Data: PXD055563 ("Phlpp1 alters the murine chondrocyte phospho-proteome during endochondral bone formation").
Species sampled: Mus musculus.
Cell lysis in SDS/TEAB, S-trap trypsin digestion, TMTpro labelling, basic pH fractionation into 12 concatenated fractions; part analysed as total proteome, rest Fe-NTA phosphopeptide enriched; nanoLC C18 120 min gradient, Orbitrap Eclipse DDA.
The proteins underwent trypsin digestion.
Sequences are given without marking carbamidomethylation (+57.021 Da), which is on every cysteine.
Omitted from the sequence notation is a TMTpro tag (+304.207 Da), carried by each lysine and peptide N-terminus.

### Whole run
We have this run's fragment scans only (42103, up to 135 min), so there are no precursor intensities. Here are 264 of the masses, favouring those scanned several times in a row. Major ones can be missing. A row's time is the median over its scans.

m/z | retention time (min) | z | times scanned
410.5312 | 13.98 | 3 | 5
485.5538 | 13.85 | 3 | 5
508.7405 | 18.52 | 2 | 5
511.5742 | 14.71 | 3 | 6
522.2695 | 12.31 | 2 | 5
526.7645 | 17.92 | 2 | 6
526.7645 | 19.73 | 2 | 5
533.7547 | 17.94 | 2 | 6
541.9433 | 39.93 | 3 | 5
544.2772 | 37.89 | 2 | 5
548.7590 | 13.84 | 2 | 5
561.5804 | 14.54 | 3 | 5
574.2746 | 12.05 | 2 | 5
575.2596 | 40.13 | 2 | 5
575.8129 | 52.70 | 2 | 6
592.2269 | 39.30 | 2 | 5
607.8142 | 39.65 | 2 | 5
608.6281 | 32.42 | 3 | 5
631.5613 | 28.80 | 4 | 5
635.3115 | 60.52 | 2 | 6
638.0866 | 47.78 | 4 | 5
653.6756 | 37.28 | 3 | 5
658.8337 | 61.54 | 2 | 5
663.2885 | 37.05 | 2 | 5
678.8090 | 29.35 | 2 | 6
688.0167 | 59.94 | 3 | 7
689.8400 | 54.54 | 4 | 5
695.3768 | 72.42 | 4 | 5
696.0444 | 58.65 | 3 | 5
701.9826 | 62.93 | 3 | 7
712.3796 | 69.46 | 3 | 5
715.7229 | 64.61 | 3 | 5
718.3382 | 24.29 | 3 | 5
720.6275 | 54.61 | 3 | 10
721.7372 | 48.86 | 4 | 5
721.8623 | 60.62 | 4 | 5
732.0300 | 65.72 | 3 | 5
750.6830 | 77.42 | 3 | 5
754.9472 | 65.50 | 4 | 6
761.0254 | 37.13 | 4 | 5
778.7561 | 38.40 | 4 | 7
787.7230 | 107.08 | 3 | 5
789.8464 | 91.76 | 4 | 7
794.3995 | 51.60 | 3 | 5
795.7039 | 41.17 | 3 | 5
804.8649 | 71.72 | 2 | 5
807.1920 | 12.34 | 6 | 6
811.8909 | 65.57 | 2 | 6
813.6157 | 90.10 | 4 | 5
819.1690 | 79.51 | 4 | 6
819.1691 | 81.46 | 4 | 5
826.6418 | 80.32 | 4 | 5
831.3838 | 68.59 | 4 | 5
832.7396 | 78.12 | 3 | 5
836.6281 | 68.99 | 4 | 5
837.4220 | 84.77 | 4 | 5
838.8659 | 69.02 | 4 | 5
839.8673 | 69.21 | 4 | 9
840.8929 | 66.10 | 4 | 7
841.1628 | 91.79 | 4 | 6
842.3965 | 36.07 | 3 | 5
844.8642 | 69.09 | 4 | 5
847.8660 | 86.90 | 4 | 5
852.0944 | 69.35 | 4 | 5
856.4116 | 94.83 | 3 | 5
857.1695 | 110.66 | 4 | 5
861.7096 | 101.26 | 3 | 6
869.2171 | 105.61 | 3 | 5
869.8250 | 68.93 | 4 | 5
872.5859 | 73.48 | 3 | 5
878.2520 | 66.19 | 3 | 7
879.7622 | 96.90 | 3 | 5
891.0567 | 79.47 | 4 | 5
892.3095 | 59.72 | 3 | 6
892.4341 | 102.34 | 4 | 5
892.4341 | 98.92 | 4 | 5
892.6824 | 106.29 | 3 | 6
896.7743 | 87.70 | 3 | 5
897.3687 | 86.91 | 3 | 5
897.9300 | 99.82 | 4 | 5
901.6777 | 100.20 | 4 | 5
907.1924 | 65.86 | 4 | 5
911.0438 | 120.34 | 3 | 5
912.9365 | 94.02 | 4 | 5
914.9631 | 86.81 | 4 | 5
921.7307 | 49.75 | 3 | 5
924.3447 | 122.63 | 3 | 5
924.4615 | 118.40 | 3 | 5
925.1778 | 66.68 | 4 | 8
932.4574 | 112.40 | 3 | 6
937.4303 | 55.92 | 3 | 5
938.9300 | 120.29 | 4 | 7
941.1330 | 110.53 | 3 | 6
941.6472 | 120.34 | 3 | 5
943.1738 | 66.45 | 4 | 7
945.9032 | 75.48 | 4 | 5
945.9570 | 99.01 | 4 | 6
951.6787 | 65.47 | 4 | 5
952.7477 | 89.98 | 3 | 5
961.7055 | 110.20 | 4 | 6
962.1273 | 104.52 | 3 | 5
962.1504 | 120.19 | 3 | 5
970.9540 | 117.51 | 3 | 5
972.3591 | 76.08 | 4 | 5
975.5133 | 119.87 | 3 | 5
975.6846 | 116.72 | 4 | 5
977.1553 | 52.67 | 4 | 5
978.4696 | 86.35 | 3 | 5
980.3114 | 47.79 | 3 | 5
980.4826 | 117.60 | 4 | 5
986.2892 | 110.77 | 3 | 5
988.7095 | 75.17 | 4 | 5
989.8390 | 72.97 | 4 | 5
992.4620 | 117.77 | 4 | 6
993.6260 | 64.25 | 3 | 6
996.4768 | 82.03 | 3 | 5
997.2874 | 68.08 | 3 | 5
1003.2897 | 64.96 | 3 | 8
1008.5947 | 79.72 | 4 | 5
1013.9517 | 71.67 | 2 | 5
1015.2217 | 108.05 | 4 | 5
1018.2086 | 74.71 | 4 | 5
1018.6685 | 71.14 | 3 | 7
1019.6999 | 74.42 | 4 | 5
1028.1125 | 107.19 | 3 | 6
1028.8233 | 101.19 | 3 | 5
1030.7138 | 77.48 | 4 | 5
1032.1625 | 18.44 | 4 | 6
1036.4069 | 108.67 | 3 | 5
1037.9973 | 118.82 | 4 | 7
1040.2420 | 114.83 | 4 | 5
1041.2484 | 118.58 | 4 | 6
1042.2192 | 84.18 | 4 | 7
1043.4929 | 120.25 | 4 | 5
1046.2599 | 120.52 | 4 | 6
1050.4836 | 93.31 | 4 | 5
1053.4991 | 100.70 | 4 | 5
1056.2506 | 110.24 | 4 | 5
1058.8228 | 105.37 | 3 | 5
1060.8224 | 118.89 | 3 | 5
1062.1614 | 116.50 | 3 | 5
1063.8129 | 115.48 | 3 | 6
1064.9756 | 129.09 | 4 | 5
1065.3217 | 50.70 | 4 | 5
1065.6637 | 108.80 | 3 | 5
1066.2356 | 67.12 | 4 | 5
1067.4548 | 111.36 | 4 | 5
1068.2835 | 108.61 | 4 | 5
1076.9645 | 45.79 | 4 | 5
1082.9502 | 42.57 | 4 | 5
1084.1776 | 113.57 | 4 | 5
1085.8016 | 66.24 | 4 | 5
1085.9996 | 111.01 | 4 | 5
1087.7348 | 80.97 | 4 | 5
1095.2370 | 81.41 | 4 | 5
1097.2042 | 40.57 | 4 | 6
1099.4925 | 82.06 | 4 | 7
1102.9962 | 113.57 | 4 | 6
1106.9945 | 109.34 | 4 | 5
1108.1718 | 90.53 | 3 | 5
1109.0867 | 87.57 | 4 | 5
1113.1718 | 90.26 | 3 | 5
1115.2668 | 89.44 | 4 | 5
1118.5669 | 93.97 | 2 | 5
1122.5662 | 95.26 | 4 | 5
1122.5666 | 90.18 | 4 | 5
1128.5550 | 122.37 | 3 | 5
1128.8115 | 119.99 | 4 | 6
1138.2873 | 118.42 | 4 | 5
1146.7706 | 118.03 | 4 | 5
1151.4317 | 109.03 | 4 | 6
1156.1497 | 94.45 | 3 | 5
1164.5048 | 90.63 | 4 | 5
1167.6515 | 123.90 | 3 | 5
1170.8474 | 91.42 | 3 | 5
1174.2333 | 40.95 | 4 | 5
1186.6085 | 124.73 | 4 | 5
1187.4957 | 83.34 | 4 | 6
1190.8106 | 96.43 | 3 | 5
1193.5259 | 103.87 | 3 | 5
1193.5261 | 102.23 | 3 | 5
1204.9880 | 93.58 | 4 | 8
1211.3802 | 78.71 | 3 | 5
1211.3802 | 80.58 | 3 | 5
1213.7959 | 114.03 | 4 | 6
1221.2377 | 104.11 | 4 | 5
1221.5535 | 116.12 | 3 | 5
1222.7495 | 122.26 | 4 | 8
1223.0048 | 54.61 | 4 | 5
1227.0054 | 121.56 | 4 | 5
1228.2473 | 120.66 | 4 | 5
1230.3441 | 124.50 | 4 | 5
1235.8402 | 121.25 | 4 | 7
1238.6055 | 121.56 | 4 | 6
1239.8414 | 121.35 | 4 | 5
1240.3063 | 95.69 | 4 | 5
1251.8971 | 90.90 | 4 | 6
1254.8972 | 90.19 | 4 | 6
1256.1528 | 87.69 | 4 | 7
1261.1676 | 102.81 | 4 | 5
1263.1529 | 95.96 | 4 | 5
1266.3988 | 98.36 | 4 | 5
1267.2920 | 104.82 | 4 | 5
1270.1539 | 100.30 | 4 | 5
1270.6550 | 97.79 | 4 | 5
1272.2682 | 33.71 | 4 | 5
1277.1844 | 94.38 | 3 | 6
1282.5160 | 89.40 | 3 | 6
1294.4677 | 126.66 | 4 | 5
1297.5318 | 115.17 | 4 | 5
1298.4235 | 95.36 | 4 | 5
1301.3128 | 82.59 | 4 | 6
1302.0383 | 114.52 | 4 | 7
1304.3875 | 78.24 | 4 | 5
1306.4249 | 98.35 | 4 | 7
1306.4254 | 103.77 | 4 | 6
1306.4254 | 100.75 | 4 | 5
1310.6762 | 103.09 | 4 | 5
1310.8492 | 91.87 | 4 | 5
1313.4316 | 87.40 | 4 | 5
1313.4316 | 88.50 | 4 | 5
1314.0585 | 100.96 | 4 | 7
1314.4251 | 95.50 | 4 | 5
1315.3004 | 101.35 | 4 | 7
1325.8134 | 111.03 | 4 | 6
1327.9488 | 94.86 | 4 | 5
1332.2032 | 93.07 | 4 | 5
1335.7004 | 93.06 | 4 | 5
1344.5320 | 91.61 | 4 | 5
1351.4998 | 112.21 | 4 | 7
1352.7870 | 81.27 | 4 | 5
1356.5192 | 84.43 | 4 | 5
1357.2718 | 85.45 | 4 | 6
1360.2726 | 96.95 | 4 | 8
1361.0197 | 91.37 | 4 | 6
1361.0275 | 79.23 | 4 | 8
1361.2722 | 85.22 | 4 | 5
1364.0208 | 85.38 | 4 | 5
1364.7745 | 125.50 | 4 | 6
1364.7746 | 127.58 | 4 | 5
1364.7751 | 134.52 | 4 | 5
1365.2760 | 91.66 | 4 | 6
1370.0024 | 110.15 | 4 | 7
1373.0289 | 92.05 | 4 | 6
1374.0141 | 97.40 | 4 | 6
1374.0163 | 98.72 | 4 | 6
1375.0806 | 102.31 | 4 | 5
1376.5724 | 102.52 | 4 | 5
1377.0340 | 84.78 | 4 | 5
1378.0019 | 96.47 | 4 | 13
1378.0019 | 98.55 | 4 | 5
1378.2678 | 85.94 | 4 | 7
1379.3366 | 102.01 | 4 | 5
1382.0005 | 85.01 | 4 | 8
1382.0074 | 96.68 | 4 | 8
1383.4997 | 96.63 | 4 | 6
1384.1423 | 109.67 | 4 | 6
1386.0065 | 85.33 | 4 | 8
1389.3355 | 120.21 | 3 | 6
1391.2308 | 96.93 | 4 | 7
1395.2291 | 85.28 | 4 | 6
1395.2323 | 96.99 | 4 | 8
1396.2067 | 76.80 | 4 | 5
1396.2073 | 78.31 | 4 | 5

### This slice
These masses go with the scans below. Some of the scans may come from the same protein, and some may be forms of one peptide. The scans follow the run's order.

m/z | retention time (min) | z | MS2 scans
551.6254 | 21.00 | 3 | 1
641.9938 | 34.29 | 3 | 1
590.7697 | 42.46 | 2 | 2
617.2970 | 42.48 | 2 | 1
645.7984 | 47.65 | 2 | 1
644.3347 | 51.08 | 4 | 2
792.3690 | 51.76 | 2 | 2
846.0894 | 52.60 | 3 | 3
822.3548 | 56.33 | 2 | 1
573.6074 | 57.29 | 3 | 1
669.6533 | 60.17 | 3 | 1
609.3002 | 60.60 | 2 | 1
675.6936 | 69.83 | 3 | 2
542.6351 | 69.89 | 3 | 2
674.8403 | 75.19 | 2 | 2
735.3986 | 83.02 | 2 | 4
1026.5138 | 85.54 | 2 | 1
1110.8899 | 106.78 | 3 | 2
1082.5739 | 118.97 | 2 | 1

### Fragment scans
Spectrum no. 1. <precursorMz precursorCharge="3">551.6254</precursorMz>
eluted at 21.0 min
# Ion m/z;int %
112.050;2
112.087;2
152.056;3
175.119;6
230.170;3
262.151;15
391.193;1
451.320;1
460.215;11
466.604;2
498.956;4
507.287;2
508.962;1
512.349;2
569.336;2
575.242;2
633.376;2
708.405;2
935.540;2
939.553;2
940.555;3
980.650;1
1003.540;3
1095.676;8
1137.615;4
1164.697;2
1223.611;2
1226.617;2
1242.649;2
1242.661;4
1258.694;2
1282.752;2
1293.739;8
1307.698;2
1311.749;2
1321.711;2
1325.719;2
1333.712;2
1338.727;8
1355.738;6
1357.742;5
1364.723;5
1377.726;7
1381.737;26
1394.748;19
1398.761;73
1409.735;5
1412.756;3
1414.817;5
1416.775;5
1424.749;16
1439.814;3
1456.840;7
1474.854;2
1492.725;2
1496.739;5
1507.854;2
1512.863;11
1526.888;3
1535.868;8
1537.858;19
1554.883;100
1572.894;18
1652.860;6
Marked peaks:
m/z 112.087: R-NH3 immonium
m/z 175.119: y1
m/z 262.151: y2
m/z 391.193: y3
m/z 460.215: y4-H3PO4
m/z 575.242: y5-H3PO4
m/z 980.650: b3
m/z 1095.676: b4
m/z 1164.697: b5-H3PO4
m/z 1293.739: b6-H3PO4
m/z 1652.860: p
Best candidate: KSRDS[+79.9663]ESR [strong, 90%]
Source protein: Scaffold attachment factor B1 (Safb, D3YXK2)

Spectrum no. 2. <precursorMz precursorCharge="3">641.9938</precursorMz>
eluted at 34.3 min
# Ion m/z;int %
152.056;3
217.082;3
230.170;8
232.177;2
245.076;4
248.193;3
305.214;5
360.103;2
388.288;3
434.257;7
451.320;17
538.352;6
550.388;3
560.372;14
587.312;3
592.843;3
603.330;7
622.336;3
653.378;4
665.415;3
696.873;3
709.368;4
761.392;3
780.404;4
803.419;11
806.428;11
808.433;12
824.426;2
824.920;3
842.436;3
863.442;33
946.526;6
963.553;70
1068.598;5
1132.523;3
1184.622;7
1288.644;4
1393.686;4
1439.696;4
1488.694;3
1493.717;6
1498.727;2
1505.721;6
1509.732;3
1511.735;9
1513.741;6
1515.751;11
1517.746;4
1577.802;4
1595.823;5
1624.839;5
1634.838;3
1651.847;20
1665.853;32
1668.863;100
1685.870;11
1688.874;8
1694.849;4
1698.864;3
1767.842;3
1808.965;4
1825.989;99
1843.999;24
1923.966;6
Marked peaks:
m/z 305.214: tag ion
m/z 434.257: b1
m/z 451.320: y1
m/z 538.352: y2
m/z 587.312: b9-H3PO4^2
m/z 622.336: b3
m/z 653.378: y3
m/z 696.873: y11-H3PO4^2
m/z 709.368: b4
m/z 780.404: b5
m/z 863.442: b6-H3PO4
m/z 946.526: y6-NH3
m/z 963.553: y6
m/z 1288.644: b10-H3PO4
m/z 1923.966: p
Best candidate: ETSSAT[+79.9663]PGRDSK [very strong, 99%]
Source protein: AF4/FMR2 family member 4 (Aff4, Q9ESC8)

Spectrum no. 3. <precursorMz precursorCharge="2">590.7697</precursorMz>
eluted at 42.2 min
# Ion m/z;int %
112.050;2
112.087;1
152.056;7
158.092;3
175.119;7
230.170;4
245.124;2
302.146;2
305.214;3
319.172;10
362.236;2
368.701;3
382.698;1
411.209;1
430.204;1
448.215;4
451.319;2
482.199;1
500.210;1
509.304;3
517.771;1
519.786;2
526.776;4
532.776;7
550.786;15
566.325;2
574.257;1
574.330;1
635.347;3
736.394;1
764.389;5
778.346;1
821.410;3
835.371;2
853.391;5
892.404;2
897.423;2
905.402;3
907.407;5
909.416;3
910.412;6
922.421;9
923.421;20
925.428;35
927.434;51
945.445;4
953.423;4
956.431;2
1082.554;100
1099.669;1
Marked peaks:
m/z 112.087: R-NH3 immonium
m/z 158.092: y1-NH3
m/z 175.119: y1
m/z 245.124: y2-NH3
m/z 302.146: y3-NH3
m/z 305.214: tag ion
m/z 319.172: y3
m/z 362.236: b1
m/z 430.204: y4-H2O
m/z 448.215: y4
m/z 509.304: b2
m/z 566.325: b3
m/z 574.257: y6-H3PO4
m/z 635.347: b4-H3PO4
m/z 764.389: b5-H3PO4
m/z 821.410: b6-H3PO4
Best candidate: GFGS[+79.9663]EGSR [strong, 90%]
Source protein: Isoform 2 of RNA-binding protein 8A (Rbm8a, Q9CWZ3-2)

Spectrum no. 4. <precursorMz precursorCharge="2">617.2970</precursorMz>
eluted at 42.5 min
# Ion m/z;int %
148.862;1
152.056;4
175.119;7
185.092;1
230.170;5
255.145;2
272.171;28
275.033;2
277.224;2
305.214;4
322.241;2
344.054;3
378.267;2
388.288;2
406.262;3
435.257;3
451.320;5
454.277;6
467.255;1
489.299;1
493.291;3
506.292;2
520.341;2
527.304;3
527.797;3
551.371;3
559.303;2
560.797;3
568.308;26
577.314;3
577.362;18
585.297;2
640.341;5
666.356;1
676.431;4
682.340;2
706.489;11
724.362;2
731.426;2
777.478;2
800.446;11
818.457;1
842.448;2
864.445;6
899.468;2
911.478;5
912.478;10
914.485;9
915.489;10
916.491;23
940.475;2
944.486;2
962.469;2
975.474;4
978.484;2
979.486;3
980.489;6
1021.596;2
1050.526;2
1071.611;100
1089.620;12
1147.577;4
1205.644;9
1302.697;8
Marked peaks:
m/z 175.119: y1
m/z 255.145: y2-NH3
m/z 272.171: y2
m/z 305.214: tag ion
m/z 378.267: a1
m/z 406.262: b1
m/z 454.277: y4-H3PO4
m/z 489.299: b2-CH4SO
m/z 568.308: p-H3PO4^2
m/z 585.297: p-CH4SO^2
m/z 682.340: b3
m/z 731.426: b4-CH4SO
m/z 864.445: b5-H3PO4
Best candidate: TM[+15.9949]ELS[+79.9663]PR [very strong, 99%]
Source protein: Zinc finger homeobox protein 3 (Zfhx3, Q61329)

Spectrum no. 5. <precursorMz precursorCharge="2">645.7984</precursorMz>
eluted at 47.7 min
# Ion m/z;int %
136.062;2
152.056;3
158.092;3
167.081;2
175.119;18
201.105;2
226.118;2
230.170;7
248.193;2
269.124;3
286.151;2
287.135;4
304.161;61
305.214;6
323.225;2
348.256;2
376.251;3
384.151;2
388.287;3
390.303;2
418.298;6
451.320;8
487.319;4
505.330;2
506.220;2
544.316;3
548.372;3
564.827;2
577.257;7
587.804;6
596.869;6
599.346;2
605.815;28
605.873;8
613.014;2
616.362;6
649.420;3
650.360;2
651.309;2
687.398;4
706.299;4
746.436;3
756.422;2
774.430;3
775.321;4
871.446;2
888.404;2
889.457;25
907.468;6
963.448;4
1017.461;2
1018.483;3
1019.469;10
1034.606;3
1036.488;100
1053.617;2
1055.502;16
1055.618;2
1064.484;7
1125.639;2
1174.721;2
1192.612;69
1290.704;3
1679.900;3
Marked peaks:
m/z 158.092: y1-NH3
m/z 175.119: y1
m/z 286.151: y2-H2O
m/z 287.135: y2-NH3
m/z 304.161: y2
m/z 305.214: tag ion
m/z 390.303: a1
m/z 418.298: b1
m/z 487.319: b2-H3PO4
m/z 506.220: y4
m/z 577.257: y5
m/z 616.362: b3-H3PO4
m/z 687.398: b4-H3PO4
m/z 706.299: y6
m/z 774.430: b5-H3PO4
m/z 775.321: y7-H3PO4
m/z 889.457: b6-H3PO4
Best candidate: LS[+79.9663]EASDER [very strong, 99%]
Source protein: Protein FAM91A1 (Fam91a1, Q3UVG3)

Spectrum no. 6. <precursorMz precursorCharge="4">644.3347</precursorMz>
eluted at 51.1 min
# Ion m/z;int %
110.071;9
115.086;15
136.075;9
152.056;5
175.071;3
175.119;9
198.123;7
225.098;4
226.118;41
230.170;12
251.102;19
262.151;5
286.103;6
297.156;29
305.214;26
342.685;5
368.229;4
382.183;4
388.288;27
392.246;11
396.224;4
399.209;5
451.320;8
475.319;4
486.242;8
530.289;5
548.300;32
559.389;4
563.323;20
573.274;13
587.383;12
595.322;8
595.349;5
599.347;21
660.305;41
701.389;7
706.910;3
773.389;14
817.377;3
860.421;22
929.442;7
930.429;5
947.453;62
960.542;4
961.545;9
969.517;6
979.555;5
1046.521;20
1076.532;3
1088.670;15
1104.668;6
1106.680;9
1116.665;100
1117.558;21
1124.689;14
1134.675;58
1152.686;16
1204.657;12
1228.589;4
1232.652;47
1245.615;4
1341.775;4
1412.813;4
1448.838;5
Marked peaks:
m/z 110.071: H immonium
m/z 175.071: internal-SS
m/z 175.119: y1
m/z 198.123: internal-PQ-CO
m/z 225.098: internal-SH
m/z 226.118: internal-PQ
m/z 262.151: y2
m/z 297.156: internal-PQA
m/z 305.214: tag ion
m/z 382.183: y3-NH3
m/z 392.246: b1
m/z 396.224: internal-PQAV
m/z 399.209: y3
m/z 486.242: y4
m/z 548.300: b3-H3PO4
m/z 573.274: y5
m/z 587.383: internal-PGK
m/z 660.305: y6
m/z 773.389: y7
m/z 860.421: y8
m/z 929.442: y9-H2O
m/z 930.429: y9-NH3
m/z 947.453: y9
m/z 1046.521: y10
m/z 1117.558: y11
m/z 1134.675: b6-H3PO4
m/z 1204.657: a6
m/z 1228.589: y12-NH3
m/z 1232.652: b6
m/z 1245.615: y12
Best candidate: SSS[+79.9663]PGKPQAVSSLSSSHSR [moderate, 70%]; else SS[+79.9663]SPGKPQAVSSLSSSHSR [very weak, 25%]
Source protein: AF4/FMR2 family member 4 (Aff4, Q9ESC8)

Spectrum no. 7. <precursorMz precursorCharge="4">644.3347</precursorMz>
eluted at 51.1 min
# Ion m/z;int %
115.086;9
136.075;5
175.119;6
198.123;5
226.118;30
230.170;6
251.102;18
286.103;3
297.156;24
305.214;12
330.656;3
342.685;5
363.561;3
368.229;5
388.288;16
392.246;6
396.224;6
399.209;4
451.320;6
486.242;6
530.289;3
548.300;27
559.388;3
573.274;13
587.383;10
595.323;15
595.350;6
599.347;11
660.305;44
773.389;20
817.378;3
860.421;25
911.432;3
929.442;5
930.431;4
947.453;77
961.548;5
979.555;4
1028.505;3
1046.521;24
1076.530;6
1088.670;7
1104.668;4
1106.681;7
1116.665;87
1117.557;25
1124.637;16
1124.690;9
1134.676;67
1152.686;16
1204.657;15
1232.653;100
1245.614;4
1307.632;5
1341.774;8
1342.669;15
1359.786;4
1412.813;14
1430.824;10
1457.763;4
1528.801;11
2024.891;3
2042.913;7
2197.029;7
Marked peaks:
m/z 175.119: y1
m/z 198.123: internal-PQ-CO
m/z 226.118: internal-PQ
m/z 297.156: internal-PQA
m/z 305.214: tag ion
m/z 330.656: y6^2
m/z 392.246: b1
m/z 396.224: internal-PQAV
m/z 399.209: y3
m/z 486.242: y4
m/z 548.300: b3-H3PO4
m/z 573.274: y5
m/z 587.383: internal-PGK
m/z 660.305: y6
m/z 773.389: y7
m/z 860.421: y8
m/z 929.442: y9-H2O
m/z 930.431: y9-NH3
m/z 947.453: y9
m/z 1028.505: y10-H2O
m/z 1046.521: y10
m/z 1117.557: y11
m/z 1134.676: b6-H3PO4
m/z 1204.657: a6
m/z 1232.653: b6
m/z 1245.614: y12
m/z 1342.669: y13
m/z 1359.786: b8-H3PO4
m/z 1430.824: b9-H3PO4
m/z 1457.763: b8
m/z 1528.801: b9
Best candidate: SSS[+79.9663]PGKPQAVSSLSSSHSR [moderate, 75%]; else SS[+79.9663]SPGKPQAVSSLSSSHSR [very weak, 25%]
Source protein: AF4/FMR2 family member 4 (Aff4, Q9ESC8)

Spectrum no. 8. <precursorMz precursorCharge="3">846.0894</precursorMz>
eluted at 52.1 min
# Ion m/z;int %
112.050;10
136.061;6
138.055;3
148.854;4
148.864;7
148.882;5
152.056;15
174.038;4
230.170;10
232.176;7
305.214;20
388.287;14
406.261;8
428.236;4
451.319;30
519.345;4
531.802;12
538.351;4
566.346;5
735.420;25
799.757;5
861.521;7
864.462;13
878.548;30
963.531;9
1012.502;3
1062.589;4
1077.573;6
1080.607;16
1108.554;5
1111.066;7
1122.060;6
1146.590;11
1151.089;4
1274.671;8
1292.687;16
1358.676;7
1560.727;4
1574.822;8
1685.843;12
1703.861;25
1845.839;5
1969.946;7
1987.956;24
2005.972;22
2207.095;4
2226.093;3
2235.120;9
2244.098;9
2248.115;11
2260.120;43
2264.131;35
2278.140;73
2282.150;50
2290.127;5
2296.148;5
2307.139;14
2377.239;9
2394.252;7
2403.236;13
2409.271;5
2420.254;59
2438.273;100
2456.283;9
Marked peaks:
m/z 305.214: tag ion
m/z 406.261: b1
m/z 428.236: internal-DRR
m/z 451.319: y1
m/z 519.345: b2
m/z 531.802: y6-H2O^2
m/z 566.346: y2
m/z 735.420: b4
m/z 861.521: y4-NH3
m/z 864.462: b5
m/z 878.548: y4
m/z 963.531: b6
m/z 1062.589: y6-H2O
m/z 1077.573: b7
m/z 1080.607: y6
m/z 1146.590: b8-H3PO4
m/z 1274.671: y8-H2O
m/z 1292.687: y8
m/z 1358.676: b10-H3PO4
m/z 1560.727: b12-H3PO4
m/z 1574.822: y11-H3PO4
m/z 1703.861: y12-H3PO4
m/z 1987.956: b15-H3PO4
Best candidate: TLTDEVNS[+79.9663]PDSDRRDK [strong, 95%]; else TLTDEVNSPDS[+79.9663]DRRDK [very weak, 5%]
Source protein: SWI/SNF complex subunit SMARCC2 (Smarcc2, Q6PDG5)

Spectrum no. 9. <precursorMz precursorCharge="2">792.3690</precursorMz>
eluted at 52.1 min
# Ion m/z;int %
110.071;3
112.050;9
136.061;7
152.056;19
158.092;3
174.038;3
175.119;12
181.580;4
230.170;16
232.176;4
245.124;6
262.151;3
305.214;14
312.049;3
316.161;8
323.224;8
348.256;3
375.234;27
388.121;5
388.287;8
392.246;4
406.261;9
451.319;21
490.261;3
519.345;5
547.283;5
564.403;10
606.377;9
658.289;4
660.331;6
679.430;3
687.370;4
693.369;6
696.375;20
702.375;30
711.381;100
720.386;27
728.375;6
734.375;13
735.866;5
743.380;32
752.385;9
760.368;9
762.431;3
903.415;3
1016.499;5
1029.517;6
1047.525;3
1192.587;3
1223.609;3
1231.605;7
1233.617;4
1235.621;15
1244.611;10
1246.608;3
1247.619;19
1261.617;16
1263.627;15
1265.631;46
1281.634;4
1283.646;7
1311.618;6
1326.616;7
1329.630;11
Marked peaks:
m/z 158.092: y1-NH3
m/z 175.119: y1
m/z 245.124: y2-NH3
m/z 262.151: y2
m/z 305.214: tag ion
m/z 375.234: y3
m/z 406.261: b1
m/z 490.261: y4
m/z 519.345: b2
m/z 606.377: b3
m/z 660.331: y6-CH4SO
m/z 743.380: p-H3PO4^2
m/z 760.368: p-CH4SO^2
m/z 762.431: b5-H3PO4
Best candidate: TLSS[+79.9663]SSM[+15.9949]DLSR [weak, 50%]; else TLSSS[+79.9663]SM[+15.9949]DLSR [very weak, 35%]; else TLSSSS[+79.9663]M[+15.9949]DLSR [very weak, 10%]
Source protein: Kinesin light chain (Klc2, Q91YS4)

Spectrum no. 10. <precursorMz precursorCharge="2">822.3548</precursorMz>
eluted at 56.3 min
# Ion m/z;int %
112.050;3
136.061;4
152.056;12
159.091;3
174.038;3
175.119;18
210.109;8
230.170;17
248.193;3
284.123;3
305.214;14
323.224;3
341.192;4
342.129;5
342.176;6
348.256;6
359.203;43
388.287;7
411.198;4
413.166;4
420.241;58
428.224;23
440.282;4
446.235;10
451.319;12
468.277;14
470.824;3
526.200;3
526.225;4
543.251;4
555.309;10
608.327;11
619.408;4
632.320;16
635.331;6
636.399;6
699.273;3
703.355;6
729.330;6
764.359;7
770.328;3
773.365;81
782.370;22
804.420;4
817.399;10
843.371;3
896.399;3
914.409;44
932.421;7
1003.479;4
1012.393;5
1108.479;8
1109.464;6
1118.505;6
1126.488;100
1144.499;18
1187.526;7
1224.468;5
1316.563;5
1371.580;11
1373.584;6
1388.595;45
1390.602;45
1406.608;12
Marked peaks:
m/z 159.091: W immonium
m/z 175.119: y1
m/z 284.123: internal-PDA
m/z 305.214: tag ion
m/z 341.192: y3-H2O
m/z 342.176: y3-NH3
m/z 359.203: y3
m/z 420.241: b1
m/z 428.224: y4-H3PO4
m/z 526.200: y4
m/z 543.251: y5-H3PO4
m/z 632.320: b3
m/z 699.273: internal-PDANWD
m/z 703.355: b4
m/z 729.330: y6-H3PO4
m/z 773.365: p-H3PO4^2
m/z 817.399: b5
m/z 843.371: y7-H3PO4
m/z 914.409: y8-H3PO4
m/z 1003.479: b6
m/z 1012.393: y8
m/z 1118.505: b7
m/z 1126.488: y10-H3PO4
m/z 1187.526: b8-H3PO4
m/z 1224.468: y10
Best candidate: DPDANWDS[+79.9663]PSR [very strong, 99%]
Source protein: AF4/FMR2 family member 4 (Aff4, Q9ESC8)

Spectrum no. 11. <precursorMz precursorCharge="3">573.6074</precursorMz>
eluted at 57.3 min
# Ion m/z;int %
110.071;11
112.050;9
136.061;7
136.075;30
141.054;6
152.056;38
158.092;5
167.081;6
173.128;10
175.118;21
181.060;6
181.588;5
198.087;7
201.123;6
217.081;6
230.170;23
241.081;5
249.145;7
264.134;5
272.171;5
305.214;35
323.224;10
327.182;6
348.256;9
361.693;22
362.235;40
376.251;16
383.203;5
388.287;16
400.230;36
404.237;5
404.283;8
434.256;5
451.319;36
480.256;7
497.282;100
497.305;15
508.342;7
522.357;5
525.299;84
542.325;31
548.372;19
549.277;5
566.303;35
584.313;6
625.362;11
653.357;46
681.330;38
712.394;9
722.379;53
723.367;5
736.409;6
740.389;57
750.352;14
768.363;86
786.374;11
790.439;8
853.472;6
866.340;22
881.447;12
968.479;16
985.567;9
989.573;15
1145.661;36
Marked peaks:
m/z 136.075: Y immonium
m/z 158.092: y1-NH3
m/z 175.118: y1
m/z 272.171: y2
m/z 305.214: tag ion
m/z 362.235: b1
m/z 497.305: a2
m/z 525.299: b2
m/z 625.362: a3
m/z 653.357: b3
m/z 968.479: y10-H3PO4
Best candidate: GYQALSDSS[+79.9663]PGPR [very weak, 35%]; else GYQALS[+79.9663]DSSPGPR [very weak, 35%]; else GYQALSDS[+79.9663]SPGPR [very weak, 20%]
Source protein: Semaphorin-4B (Sema4b, Q62179)

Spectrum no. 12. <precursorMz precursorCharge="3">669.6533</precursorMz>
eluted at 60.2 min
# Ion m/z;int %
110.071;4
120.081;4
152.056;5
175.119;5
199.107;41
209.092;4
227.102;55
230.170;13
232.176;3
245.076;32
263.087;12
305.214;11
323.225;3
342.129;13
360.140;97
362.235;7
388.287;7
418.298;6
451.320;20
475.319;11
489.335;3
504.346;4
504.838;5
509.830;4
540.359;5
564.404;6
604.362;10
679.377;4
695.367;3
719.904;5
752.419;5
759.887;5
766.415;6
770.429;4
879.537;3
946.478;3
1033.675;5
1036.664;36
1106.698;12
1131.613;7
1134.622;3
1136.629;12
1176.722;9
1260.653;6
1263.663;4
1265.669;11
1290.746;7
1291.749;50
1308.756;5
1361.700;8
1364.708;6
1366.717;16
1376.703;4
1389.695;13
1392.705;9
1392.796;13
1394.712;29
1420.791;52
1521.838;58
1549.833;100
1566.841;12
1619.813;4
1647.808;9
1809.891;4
Marked peaks:
m/z 199.107: internal-EP-CO
m/z 209.092: internal-EP-H2O
m/z 227.102: internal-EP
m/z 245.076: y2-H2O
m/z 263.087: y2
m/z 305.214: tag ion
m/z 342.129: y3-H2O
m/z 360.140: y3
m/z 362.235: b1
m/z 475.319: b2
m/z 504.346: internal-KA
m/z 509.830: b4-H2O^2
m/z 604.362: b3
m/z 695.367: b7^2
m/z 759.887: b8^2
m/z 1036.664: b4
m/z 1176.722: b6-H3PO4
m/z 1291.749: b7-H3PO4
m/z 1420.791: b8-H3PO4
m/z 1549.833: b9-H3PO4
m/z 1619.813: a9
m/z 1647.808: b9
Best candidate: GLEKAS[+79.9663]DEEPED [very strong, 99%]
Source protein: DIS3-like exonuclease 2 (Dis3l2, Q8CI75)

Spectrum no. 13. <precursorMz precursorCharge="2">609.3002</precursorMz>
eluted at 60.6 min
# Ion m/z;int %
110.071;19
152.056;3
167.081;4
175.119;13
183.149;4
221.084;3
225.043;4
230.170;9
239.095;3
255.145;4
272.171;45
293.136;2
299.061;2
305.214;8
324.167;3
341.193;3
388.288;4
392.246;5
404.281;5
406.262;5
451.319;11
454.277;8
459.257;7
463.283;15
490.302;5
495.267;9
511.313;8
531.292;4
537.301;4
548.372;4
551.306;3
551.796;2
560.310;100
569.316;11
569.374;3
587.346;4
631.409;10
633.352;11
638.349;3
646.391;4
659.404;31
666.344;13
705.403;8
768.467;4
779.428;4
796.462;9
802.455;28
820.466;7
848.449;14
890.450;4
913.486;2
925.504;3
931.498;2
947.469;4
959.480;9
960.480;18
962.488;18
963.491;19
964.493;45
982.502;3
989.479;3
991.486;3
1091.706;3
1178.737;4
Compared with scan 4, the neutral mass is about 15.99 Da lighter. The peaks in common include scan 4's b1, y1 and y2. Shifted by that mass: that scan's b3 to 666.344.
Marked peaks:
m/z 175.119: y1
m/z 255.145: y2-NH3
m/z 272.171: y2
m/z 305.214: tag ion
m/z 341.193: y3-H3PO4
m/z 406.262: b1
m/z 454.277: y4-H3PO4
m/z 537.301: b2
m/z 560.310: p-H3PO4^2
m/z 638.349: a3
m/z 666.344: b3
m/z 779.428: b4
m/z 848.449: b5-H3PO4
Best candidate: TMELS[+79.9663]PR [very strong, 99%]
Source protein: Zinc finger homeobox protein 3 (Zfhx3, Q61329)

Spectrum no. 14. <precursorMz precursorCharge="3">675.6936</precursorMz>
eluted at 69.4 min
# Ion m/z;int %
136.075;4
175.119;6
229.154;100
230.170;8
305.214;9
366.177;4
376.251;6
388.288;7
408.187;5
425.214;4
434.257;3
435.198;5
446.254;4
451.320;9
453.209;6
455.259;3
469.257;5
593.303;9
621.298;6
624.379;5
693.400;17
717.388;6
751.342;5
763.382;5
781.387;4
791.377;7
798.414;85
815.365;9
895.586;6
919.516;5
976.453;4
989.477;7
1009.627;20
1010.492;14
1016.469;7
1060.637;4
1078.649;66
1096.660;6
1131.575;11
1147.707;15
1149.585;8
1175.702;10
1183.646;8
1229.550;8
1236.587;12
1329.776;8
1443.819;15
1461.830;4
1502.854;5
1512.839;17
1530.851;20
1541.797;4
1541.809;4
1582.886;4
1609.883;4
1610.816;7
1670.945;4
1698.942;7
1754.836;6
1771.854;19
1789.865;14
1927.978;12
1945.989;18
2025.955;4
Marked peaks:
m/z 229.154: y2
m/z 305.214: tag ion
m/z 366.177: internal-PPGN
m/z 376.251: b1
m/z 453.209: internal-PPGNS
m/z 895.586: b3
m/z 1009.627: b4
m/z 1078.649: b5-H3PO4
m/z 1175.702: b6-H3PO4
m/z 1329.776: b8-H3PO4
m/z 1443.819: b9-H3PO4
m/z 1530.851: b10-H3PO4
m/z 1541.797: b9
m/z 1610.816: b10-H2O
m/z 1698.942: b12-H3PO4
Best candidate: ASKNS[+79.9663]PPGNSPAPL [weak, 60%]; else ASKNSPPGNS[+79.9663]PAPL [very weak, 35%]
Source protein: Isoform 2 of Retrotransposon-derived protein PEG10 (Peg10, Q7TN75-2)

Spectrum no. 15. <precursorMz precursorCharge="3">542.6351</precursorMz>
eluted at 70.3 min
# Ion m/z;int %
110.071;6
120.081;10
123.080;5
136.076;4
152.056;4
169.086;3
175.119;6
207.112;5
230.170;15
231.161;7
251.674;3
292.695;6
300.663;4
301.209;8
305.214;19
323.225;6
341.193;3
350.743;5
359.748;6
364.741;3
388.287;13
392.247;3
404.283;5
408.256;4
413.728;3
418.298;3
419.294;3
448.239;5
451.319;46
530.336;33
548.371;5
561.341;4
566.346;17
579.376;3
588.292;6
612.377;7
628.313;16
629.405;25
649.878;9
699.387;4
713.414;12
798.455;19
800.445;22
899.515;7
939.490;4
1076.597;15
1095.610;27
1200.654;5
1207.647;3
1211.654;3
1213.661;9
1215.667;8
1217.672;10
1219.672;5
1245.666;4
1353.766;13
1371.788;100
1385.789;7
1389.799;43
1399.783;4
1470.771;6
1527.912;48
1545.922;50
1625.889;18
Marked peaks:
m/z 120.081: F immonium
m/z 231.161: b1^2
m/z 305.214: tag ion
m/z 364.741: b4-H3PO4^2
m/z 408.256: b5-H3PO4^2
m/z 413.728: b4^2
m/z 448.239: b5-H2O^2
m/z 451.319: y1
m/z 530.336: b2-H3PO4
m/z 566.346: y2
m/z 588.292: b7^2
m/z 628.313: b2
m/z 629.405: b3-H3PO4
m/z 699.387: a3
m/z 713.414: y3
m/z 800.445: y4
m/z 899.515: y5
m/z 1625.889: p
Best candidate: RS[+79.9663]VVSFDK [very strong, 99%]
Source protein: Scaffold attachment factor B1 (Safb, D3YXK2)

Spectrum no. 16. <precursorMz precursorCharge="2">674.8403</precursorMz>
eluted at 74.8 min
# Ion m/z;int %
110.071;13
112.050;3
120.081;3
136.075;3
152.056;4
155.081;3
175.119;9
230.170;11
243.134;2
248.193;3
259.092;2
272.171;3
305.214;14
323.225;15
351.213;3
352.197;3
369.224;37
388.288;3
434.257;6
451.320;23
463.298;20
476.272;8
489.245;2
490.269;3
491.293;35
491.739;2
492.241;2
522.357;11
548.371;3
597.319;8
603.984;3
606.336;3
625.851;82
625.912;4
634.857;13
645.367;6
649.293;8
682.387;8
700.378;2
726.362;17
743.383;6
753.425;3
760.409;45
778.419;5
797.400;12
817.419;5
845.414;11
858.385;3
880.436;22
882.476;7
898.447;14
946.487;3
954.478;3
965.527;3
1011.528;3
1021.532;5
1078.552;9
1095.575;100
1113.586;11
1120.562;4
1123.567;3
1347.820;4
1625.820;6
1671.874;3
Marked peaks:
m/z 175.119: y1
m/z 272.171: y2
m/z 305.214: tag ion
m/z 351.213: y3-H2O
m/z 352.197: y3-NH3
m/z 369.224: y3
m/z 463.298: a1
m/z 491.293: b1
m/z 606.336: y6-H3PO4
m/z 625.851: p-H3PO4^2
m/z 645.367: b3
m/z 760.409: y8-H3PO4
m/z 858.385: y8
m/z 882.476: b6-H3PO4
Best candidate: WPGPAS[+79.9663]PPR [very strong, 99%]
Source protein: Activated CDC42 kinase 1 (Tnk2, O54967)

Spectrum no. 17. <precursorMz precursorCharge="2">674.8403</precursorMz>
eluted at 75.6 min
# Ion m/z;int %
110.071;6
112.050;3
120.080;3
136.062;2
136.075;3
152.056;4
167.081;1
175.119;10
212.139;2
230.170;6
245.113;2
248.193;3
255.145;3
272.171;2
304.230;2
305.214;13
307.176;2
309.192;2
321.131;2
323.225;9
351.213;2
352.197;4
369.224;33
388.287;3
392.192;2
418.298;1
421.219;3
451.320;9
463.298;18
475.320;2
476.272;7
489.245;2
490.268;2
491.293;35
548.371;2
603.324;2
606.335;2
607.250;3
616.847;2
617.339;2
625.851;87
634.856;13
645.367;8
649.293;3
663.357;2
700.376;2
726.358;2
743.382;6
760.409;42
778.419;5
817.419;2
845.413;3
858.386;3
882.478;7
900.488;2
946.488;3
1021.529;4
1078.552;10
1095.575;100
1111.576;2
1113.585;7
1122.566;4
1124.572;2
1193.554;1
The same precursor as scan 16. Shared peaks include that scan's b1, b3, y1, y2, y3 and y8.
Marked peaks:
m/z 175.119: y1
m/z 255.145: y2-NH3
m/z 272.171: y2
m/z 305.214: tag ion
m/z 351.213: y3-H2O
m/z 352.197: y3-NH3
m/z 369.224: y3
m/z 463.298: a1
m/z 491.293: b1
m/z 606.335: y6-H3PO4
m/z 625.851: p-H3PO4^2
m/z 645.367: b3
m/z 663.357: y7-H3PO4
m/z 760.409: y8-H3PO4
m/z 858.386: y8
m/z 882.478: b6-H3PO4
Best candidate: WPGPAS[+79.9663]PPR [very strong, 99%]
Source protein: Activated CDC42 kinase 1 (Tnk2, O54967)

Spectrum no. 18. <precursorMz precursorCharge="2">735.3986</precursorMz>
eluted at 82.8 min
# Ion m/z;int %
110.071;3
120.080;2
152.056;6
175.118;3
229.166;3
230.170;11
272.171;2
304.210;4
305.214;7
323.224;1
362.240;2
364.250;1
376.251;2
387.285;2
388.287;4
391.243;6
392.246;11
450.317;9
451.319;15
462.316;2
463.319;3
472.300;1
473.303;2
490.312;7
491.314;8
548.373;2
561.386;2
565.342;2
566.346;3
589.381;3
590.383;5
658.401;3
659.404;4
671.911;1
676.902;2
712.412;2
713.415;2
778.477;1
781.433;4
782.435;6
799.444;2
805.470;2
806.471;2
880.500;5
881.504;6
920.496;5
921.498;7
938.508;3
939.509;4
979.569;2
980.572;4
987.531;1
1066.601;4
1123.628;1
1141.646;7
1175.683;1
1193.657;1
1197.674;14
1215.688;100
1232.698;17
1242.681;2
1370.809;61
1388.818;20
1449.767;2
Relative to scan 15, the neutral mass is about 156.10 Da lighter. Recurring here: scan 15's y1, y2 and y3.
Marked peaks:
m/z 120.080: F immonium
m/z 305.214: tag ion
m/z 364.250: a1
m/z 392.246: b1
m/z 451.319: y1
m/z 463.319: a2
m/z 473.303: b2-H2O
m/z 491.314: b2
m/z 566.346: y2
m/z 590.383: b3
m/z 659.404: b4-H3PO4
m/z 713.415: y3
m/z 782.435: y4-H3PO4
m/z 806.471: b5-H3PO4
m/z 881.504: y5-H3PO4
m/z 921.498: b6-H3PO4
m/z 980.572: y6-H3PO4
Best candidate: SVVS[+79.9663]FDK [very strong, 99%]
Source protein: Scaffold attachment factor B1 (Safb, D3YXK2)

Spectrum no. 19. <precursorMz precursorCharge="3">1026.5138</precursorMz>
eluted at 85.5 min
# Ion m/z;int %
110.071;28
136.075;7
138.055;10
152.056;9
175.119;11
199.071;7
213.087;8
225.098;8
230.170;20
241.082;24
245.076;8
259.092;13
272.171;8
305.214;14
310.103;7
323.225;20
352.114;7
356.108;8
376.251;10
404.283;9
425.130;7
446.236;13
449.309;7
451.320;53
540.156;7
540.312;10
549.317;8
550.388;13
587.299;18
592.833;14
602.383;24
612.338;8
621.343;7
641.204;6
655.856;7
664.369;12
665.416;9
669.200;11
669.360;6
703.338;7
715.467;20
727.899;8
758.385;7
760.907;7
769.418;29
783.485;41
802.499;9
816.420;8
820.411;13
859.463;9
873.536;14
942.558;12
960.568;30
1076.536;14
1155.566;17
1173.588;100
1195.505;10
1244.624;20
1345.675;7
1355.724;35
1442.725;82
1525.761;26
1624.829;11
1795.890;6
Marked peaks:
m/z 110.071: H immonium
m/z 136.075: Y immonium
m/z 175.119: y1
m/z 225.098: internal-SH
m/z 272.171: y2
m/z 305.214: tag ion
m/z 446.236: y4
m/z 540.312: b8-H2O^2
m/z 549.317: b8^2
m/z 587.299: y10^2
m/z 592.833: b9^2
m/z 602.383: b3
m/z 612.338: b10-H2O^2
m/z 621.343: b10^2
m/z 669.360: b11-H2O^2
m/z 703.338: y6
m/z 715.467: b4
m/z 727.899: b12^2
m/z 769.418: b13-H3PO4^2
m/z 802.499: b5
m/z 816.420: y7
m/z 873.536: b6
m/z 942.558: b7-H2O
m/z 960.568: b7
m/z 1076.536: y9
m/z 1173.588: y10
m/z 1244.624: y11
m/z 1345.675: y12
m/z 1355.724: b11
m/z 1442.725: y13
m/z 1525.761: y14-H3PO4
m/z 1624.829: y15-H3PO4
m/z 1795.890: y17-H3PO4
Best candidate: SPLLSASHSGNVT[+79.9663]PTAPPYLQESSPR [very strong, 99%]
Source protein: Type 2 phosphatidylinositol 4,5-bisphosphate 4-phosphatase (Pip4p2, Q9CZX7)

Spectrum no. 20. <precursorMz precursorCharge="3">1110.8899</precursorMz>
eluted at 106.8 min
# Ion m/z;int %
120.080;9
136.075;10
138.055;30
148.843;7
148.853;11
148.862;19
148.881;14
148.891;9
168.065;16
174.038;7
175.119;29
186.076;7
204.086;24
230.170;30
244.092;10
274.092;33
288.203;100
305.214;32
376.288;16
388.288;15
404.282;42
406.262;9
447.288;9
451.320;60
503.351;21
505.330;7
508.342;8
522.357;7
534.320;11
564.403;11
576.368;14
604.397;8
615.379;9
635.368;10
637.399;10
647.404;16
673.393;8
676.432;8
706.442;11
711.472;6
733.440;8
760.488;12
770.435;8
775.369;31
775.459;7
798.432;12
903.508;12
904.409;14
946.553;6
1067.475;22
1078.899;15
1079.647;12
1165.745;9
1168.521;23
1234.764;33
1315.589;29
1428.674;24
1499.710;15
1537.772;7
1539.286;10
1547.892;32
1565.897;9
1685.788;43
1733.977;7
Marked peaks:
m/z 120.080: F immonium
m/z 136.075: Y immonium
m/z 175.119: y1
m/z 288.203: y2
m/z 305.214: tag ion
m/z 376.288: a1
m/z 404.282: b1
m/z 503.351: b2
m/z 604.397: b3
m/z 733.440: b4
m/z 775.369: y7
m/z 904.409: y8
m/z 1067.475: y9
m/z 1165.745: b5
m/z 1168.521: y10
m/z 1234.764: b6-H3PO4
m/z 1315.589: y11
m/z 1428.674: y12
m/z 1499.710: y13
m/z 1547.892: b9-H3PO4
m/z 1685.788: y14
m/z 1733.977: b10-H3PO4
Best candidate: VVTEKS[+79.9663]PTDWALFTYEGNSNDIR [strong, 95%]
Source protein: Drebrin-like protein (Dbnl, Q62418)

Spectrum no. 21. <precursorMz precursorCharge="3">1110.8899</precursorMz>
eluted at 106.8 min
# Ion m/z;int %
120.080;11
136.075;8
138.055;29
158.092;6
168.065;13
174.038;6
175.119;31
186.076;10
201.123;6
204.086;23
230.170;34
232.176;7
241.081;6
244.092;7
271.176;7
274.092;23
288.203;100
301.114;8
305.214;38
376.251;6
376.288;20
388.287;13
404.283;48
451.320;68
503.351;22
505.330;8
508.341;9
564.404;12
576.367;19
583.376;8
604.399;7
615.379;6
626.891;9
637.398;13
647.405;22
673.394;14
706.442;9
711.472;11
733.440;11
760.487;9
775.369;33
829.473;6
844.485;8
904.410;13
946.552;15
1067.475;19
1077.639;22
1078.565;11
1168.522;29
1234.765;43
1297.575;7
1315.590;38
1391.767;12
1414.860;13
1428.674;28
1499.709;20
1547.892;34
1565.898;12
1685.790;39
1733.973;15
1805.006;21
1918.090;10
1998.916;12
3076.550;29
The same precursor as scan 20 and at about the same time. The peaks in common include that scan's y7, y8, y9, y10, y11, y12, y13 and y14.
Marked peaks:
m/z 120.080: F immonium
m/z 136.075: Y immonium
m/z 158.092: y1-NH3
m/z 175.119: y1
m/z 201.123: internal-VT
m/z 271.176: y2-NH3
m/z 288.203: y2
m/z 301.114: internal-EGN
m/z 305.214: tag ion
m/z 376.288: a1
m/z 404.283: b1
m/z 503.351: b2
m/z 583.376: b5^2
m/z 604.399: b3
m/z 733.440: b4
m/z 775.369: y7
m/z 904.410: y8
m/z 1067.475: y9
m/z 1168.522: y10
m/z 1234.765: b6-H3PO4
m/z 1297.575: y11-H2O
m/z 1315.590: y11
m/z 1428.674: y12
m/z 1499.709: y13
m/z 1547.892: b9-H3PO4
m/z 1685.790: y14
m/z 1733.973: b10-H3PO4
m/z 1805.006: b11-H3PO4
m/z 1918.090: b12-H3PO4
m/z 1998.916: y17
Best candidate: VVTEKS[+79.9663]PTDWALFTYEGNSNDIR [strong, 95%]
Source protein: Drebrin-like protein (Dbnl, Q62418)

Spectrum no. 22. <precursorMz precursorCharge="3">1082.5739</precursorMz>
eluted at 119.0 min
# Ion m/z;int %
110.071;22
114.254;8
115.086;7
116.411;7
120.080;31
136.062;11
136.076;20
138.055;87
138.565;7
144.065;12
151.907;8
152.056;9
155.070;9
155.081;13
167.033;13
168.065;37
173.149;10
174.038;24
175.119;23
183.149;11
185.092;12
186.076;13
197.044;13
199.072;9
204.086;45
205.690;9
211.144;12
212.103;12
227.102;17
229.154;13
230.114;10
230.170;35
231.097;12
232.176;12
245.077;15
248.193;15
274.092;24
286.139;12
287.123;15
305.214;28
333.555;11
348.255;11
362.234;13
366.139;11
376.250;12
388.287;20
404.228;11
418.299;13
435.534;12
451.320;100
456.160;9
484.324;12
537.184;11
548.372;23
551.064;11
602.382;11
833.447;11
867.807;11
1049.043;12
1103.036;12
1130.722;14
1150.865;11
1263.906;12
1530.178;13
Marked peaks: none
Best candidate: no reliable match

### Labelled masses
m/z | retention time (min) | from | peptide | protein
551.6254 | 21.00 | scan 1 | KSRDS[+79.9663]ESR | Safb
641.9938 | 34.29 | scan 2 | ETSSAT[+79.9663]PGRDSK | Aff4
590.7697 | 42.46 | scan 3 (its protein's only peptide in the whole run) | GFGS[+79.9663]EGSR | Rbm8a (rests on one peptide)
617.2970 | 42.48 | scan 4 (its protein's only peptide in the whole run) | TM[+15.9949]ELS[+79.9663]PR | Zfhx3 (rests on one peptide)
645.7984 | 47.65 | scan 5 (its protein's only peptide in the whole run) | LS[+79.9663]EASDER | Fam91a1 (rests on one peptide)
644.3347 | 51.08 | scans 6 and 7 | SSS[+79.9663]PGKPQAVSSLSSSHSR (site uncertain) | Aff4
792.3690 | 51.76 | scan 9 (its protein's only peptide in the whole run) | TLSS[+79.9663]SSM[+15.9949]DLSR (site uncertain) | Klc2 (rests on one peptide)
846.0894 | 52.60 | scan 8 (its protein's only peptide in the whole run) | TLTDEVNS[+79.9663]PDSDRRDK (site uncertain) | Smarcc2 (rests on one peptide)
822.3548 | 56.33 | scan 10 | DPDANWDS[+79.9663]PSR | Aff4
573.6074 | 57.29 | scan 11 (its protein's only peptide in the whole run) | GYQALSDSS[+79.9663]PGPR (site uncertain) | Sema4b (rests on one peptide)
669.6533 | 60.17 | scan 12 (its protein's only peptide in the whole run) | GLEKAS[+79.9663]DEEPED | Dis3l2 (rests on one peptide)
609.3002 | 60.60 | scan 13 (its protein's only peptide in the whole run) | TMELS[+79.9663]PR | Zfhx3 (rests on one peptide)
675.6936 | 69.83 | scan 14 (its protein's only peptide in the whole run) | ASKNS[+79.9663]PPGNSPAPL (site uncertain) | Peg10 (rests on one peptide)
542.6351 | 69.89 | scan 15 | RS[+79.9663]VVSFDK | Safb
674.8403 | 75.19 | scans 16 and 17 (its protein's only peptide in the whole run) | WPGPAS[+79.9663]PPR | Tnk2 (rests on one peptide)
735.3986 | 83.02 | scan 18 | SVVS[+79.9663]FDK | Safb
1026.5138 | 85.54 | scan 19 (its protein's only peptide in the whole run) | SPLLSASHSGNVT[+79.9663]PTAPPYLQESSPR | Pip4p2 (rests on one peptide)
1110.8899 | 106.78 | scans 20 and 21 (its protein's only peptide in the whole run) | VVTEKS[+79.9663]PTDWALFTYEGNSNDIR | Dbnl (rests on one peptide)
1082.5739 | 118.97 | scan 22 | unassigned | -

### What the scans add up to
- Scans 1, 15 and 18: 3 peptides of Scaffold attachment factor B1 (Safb, D3YXK2). These scans cover residues 622-629 and 635-642 of its 937 residues.
- Scans 2, 6, 7 and 10: 3 peptides of AF4/FMR2 family member 4 (Aff4, Q9ESC8). These scans cover residues 173-191, 210-220 and 518-529 of its 1160 residues.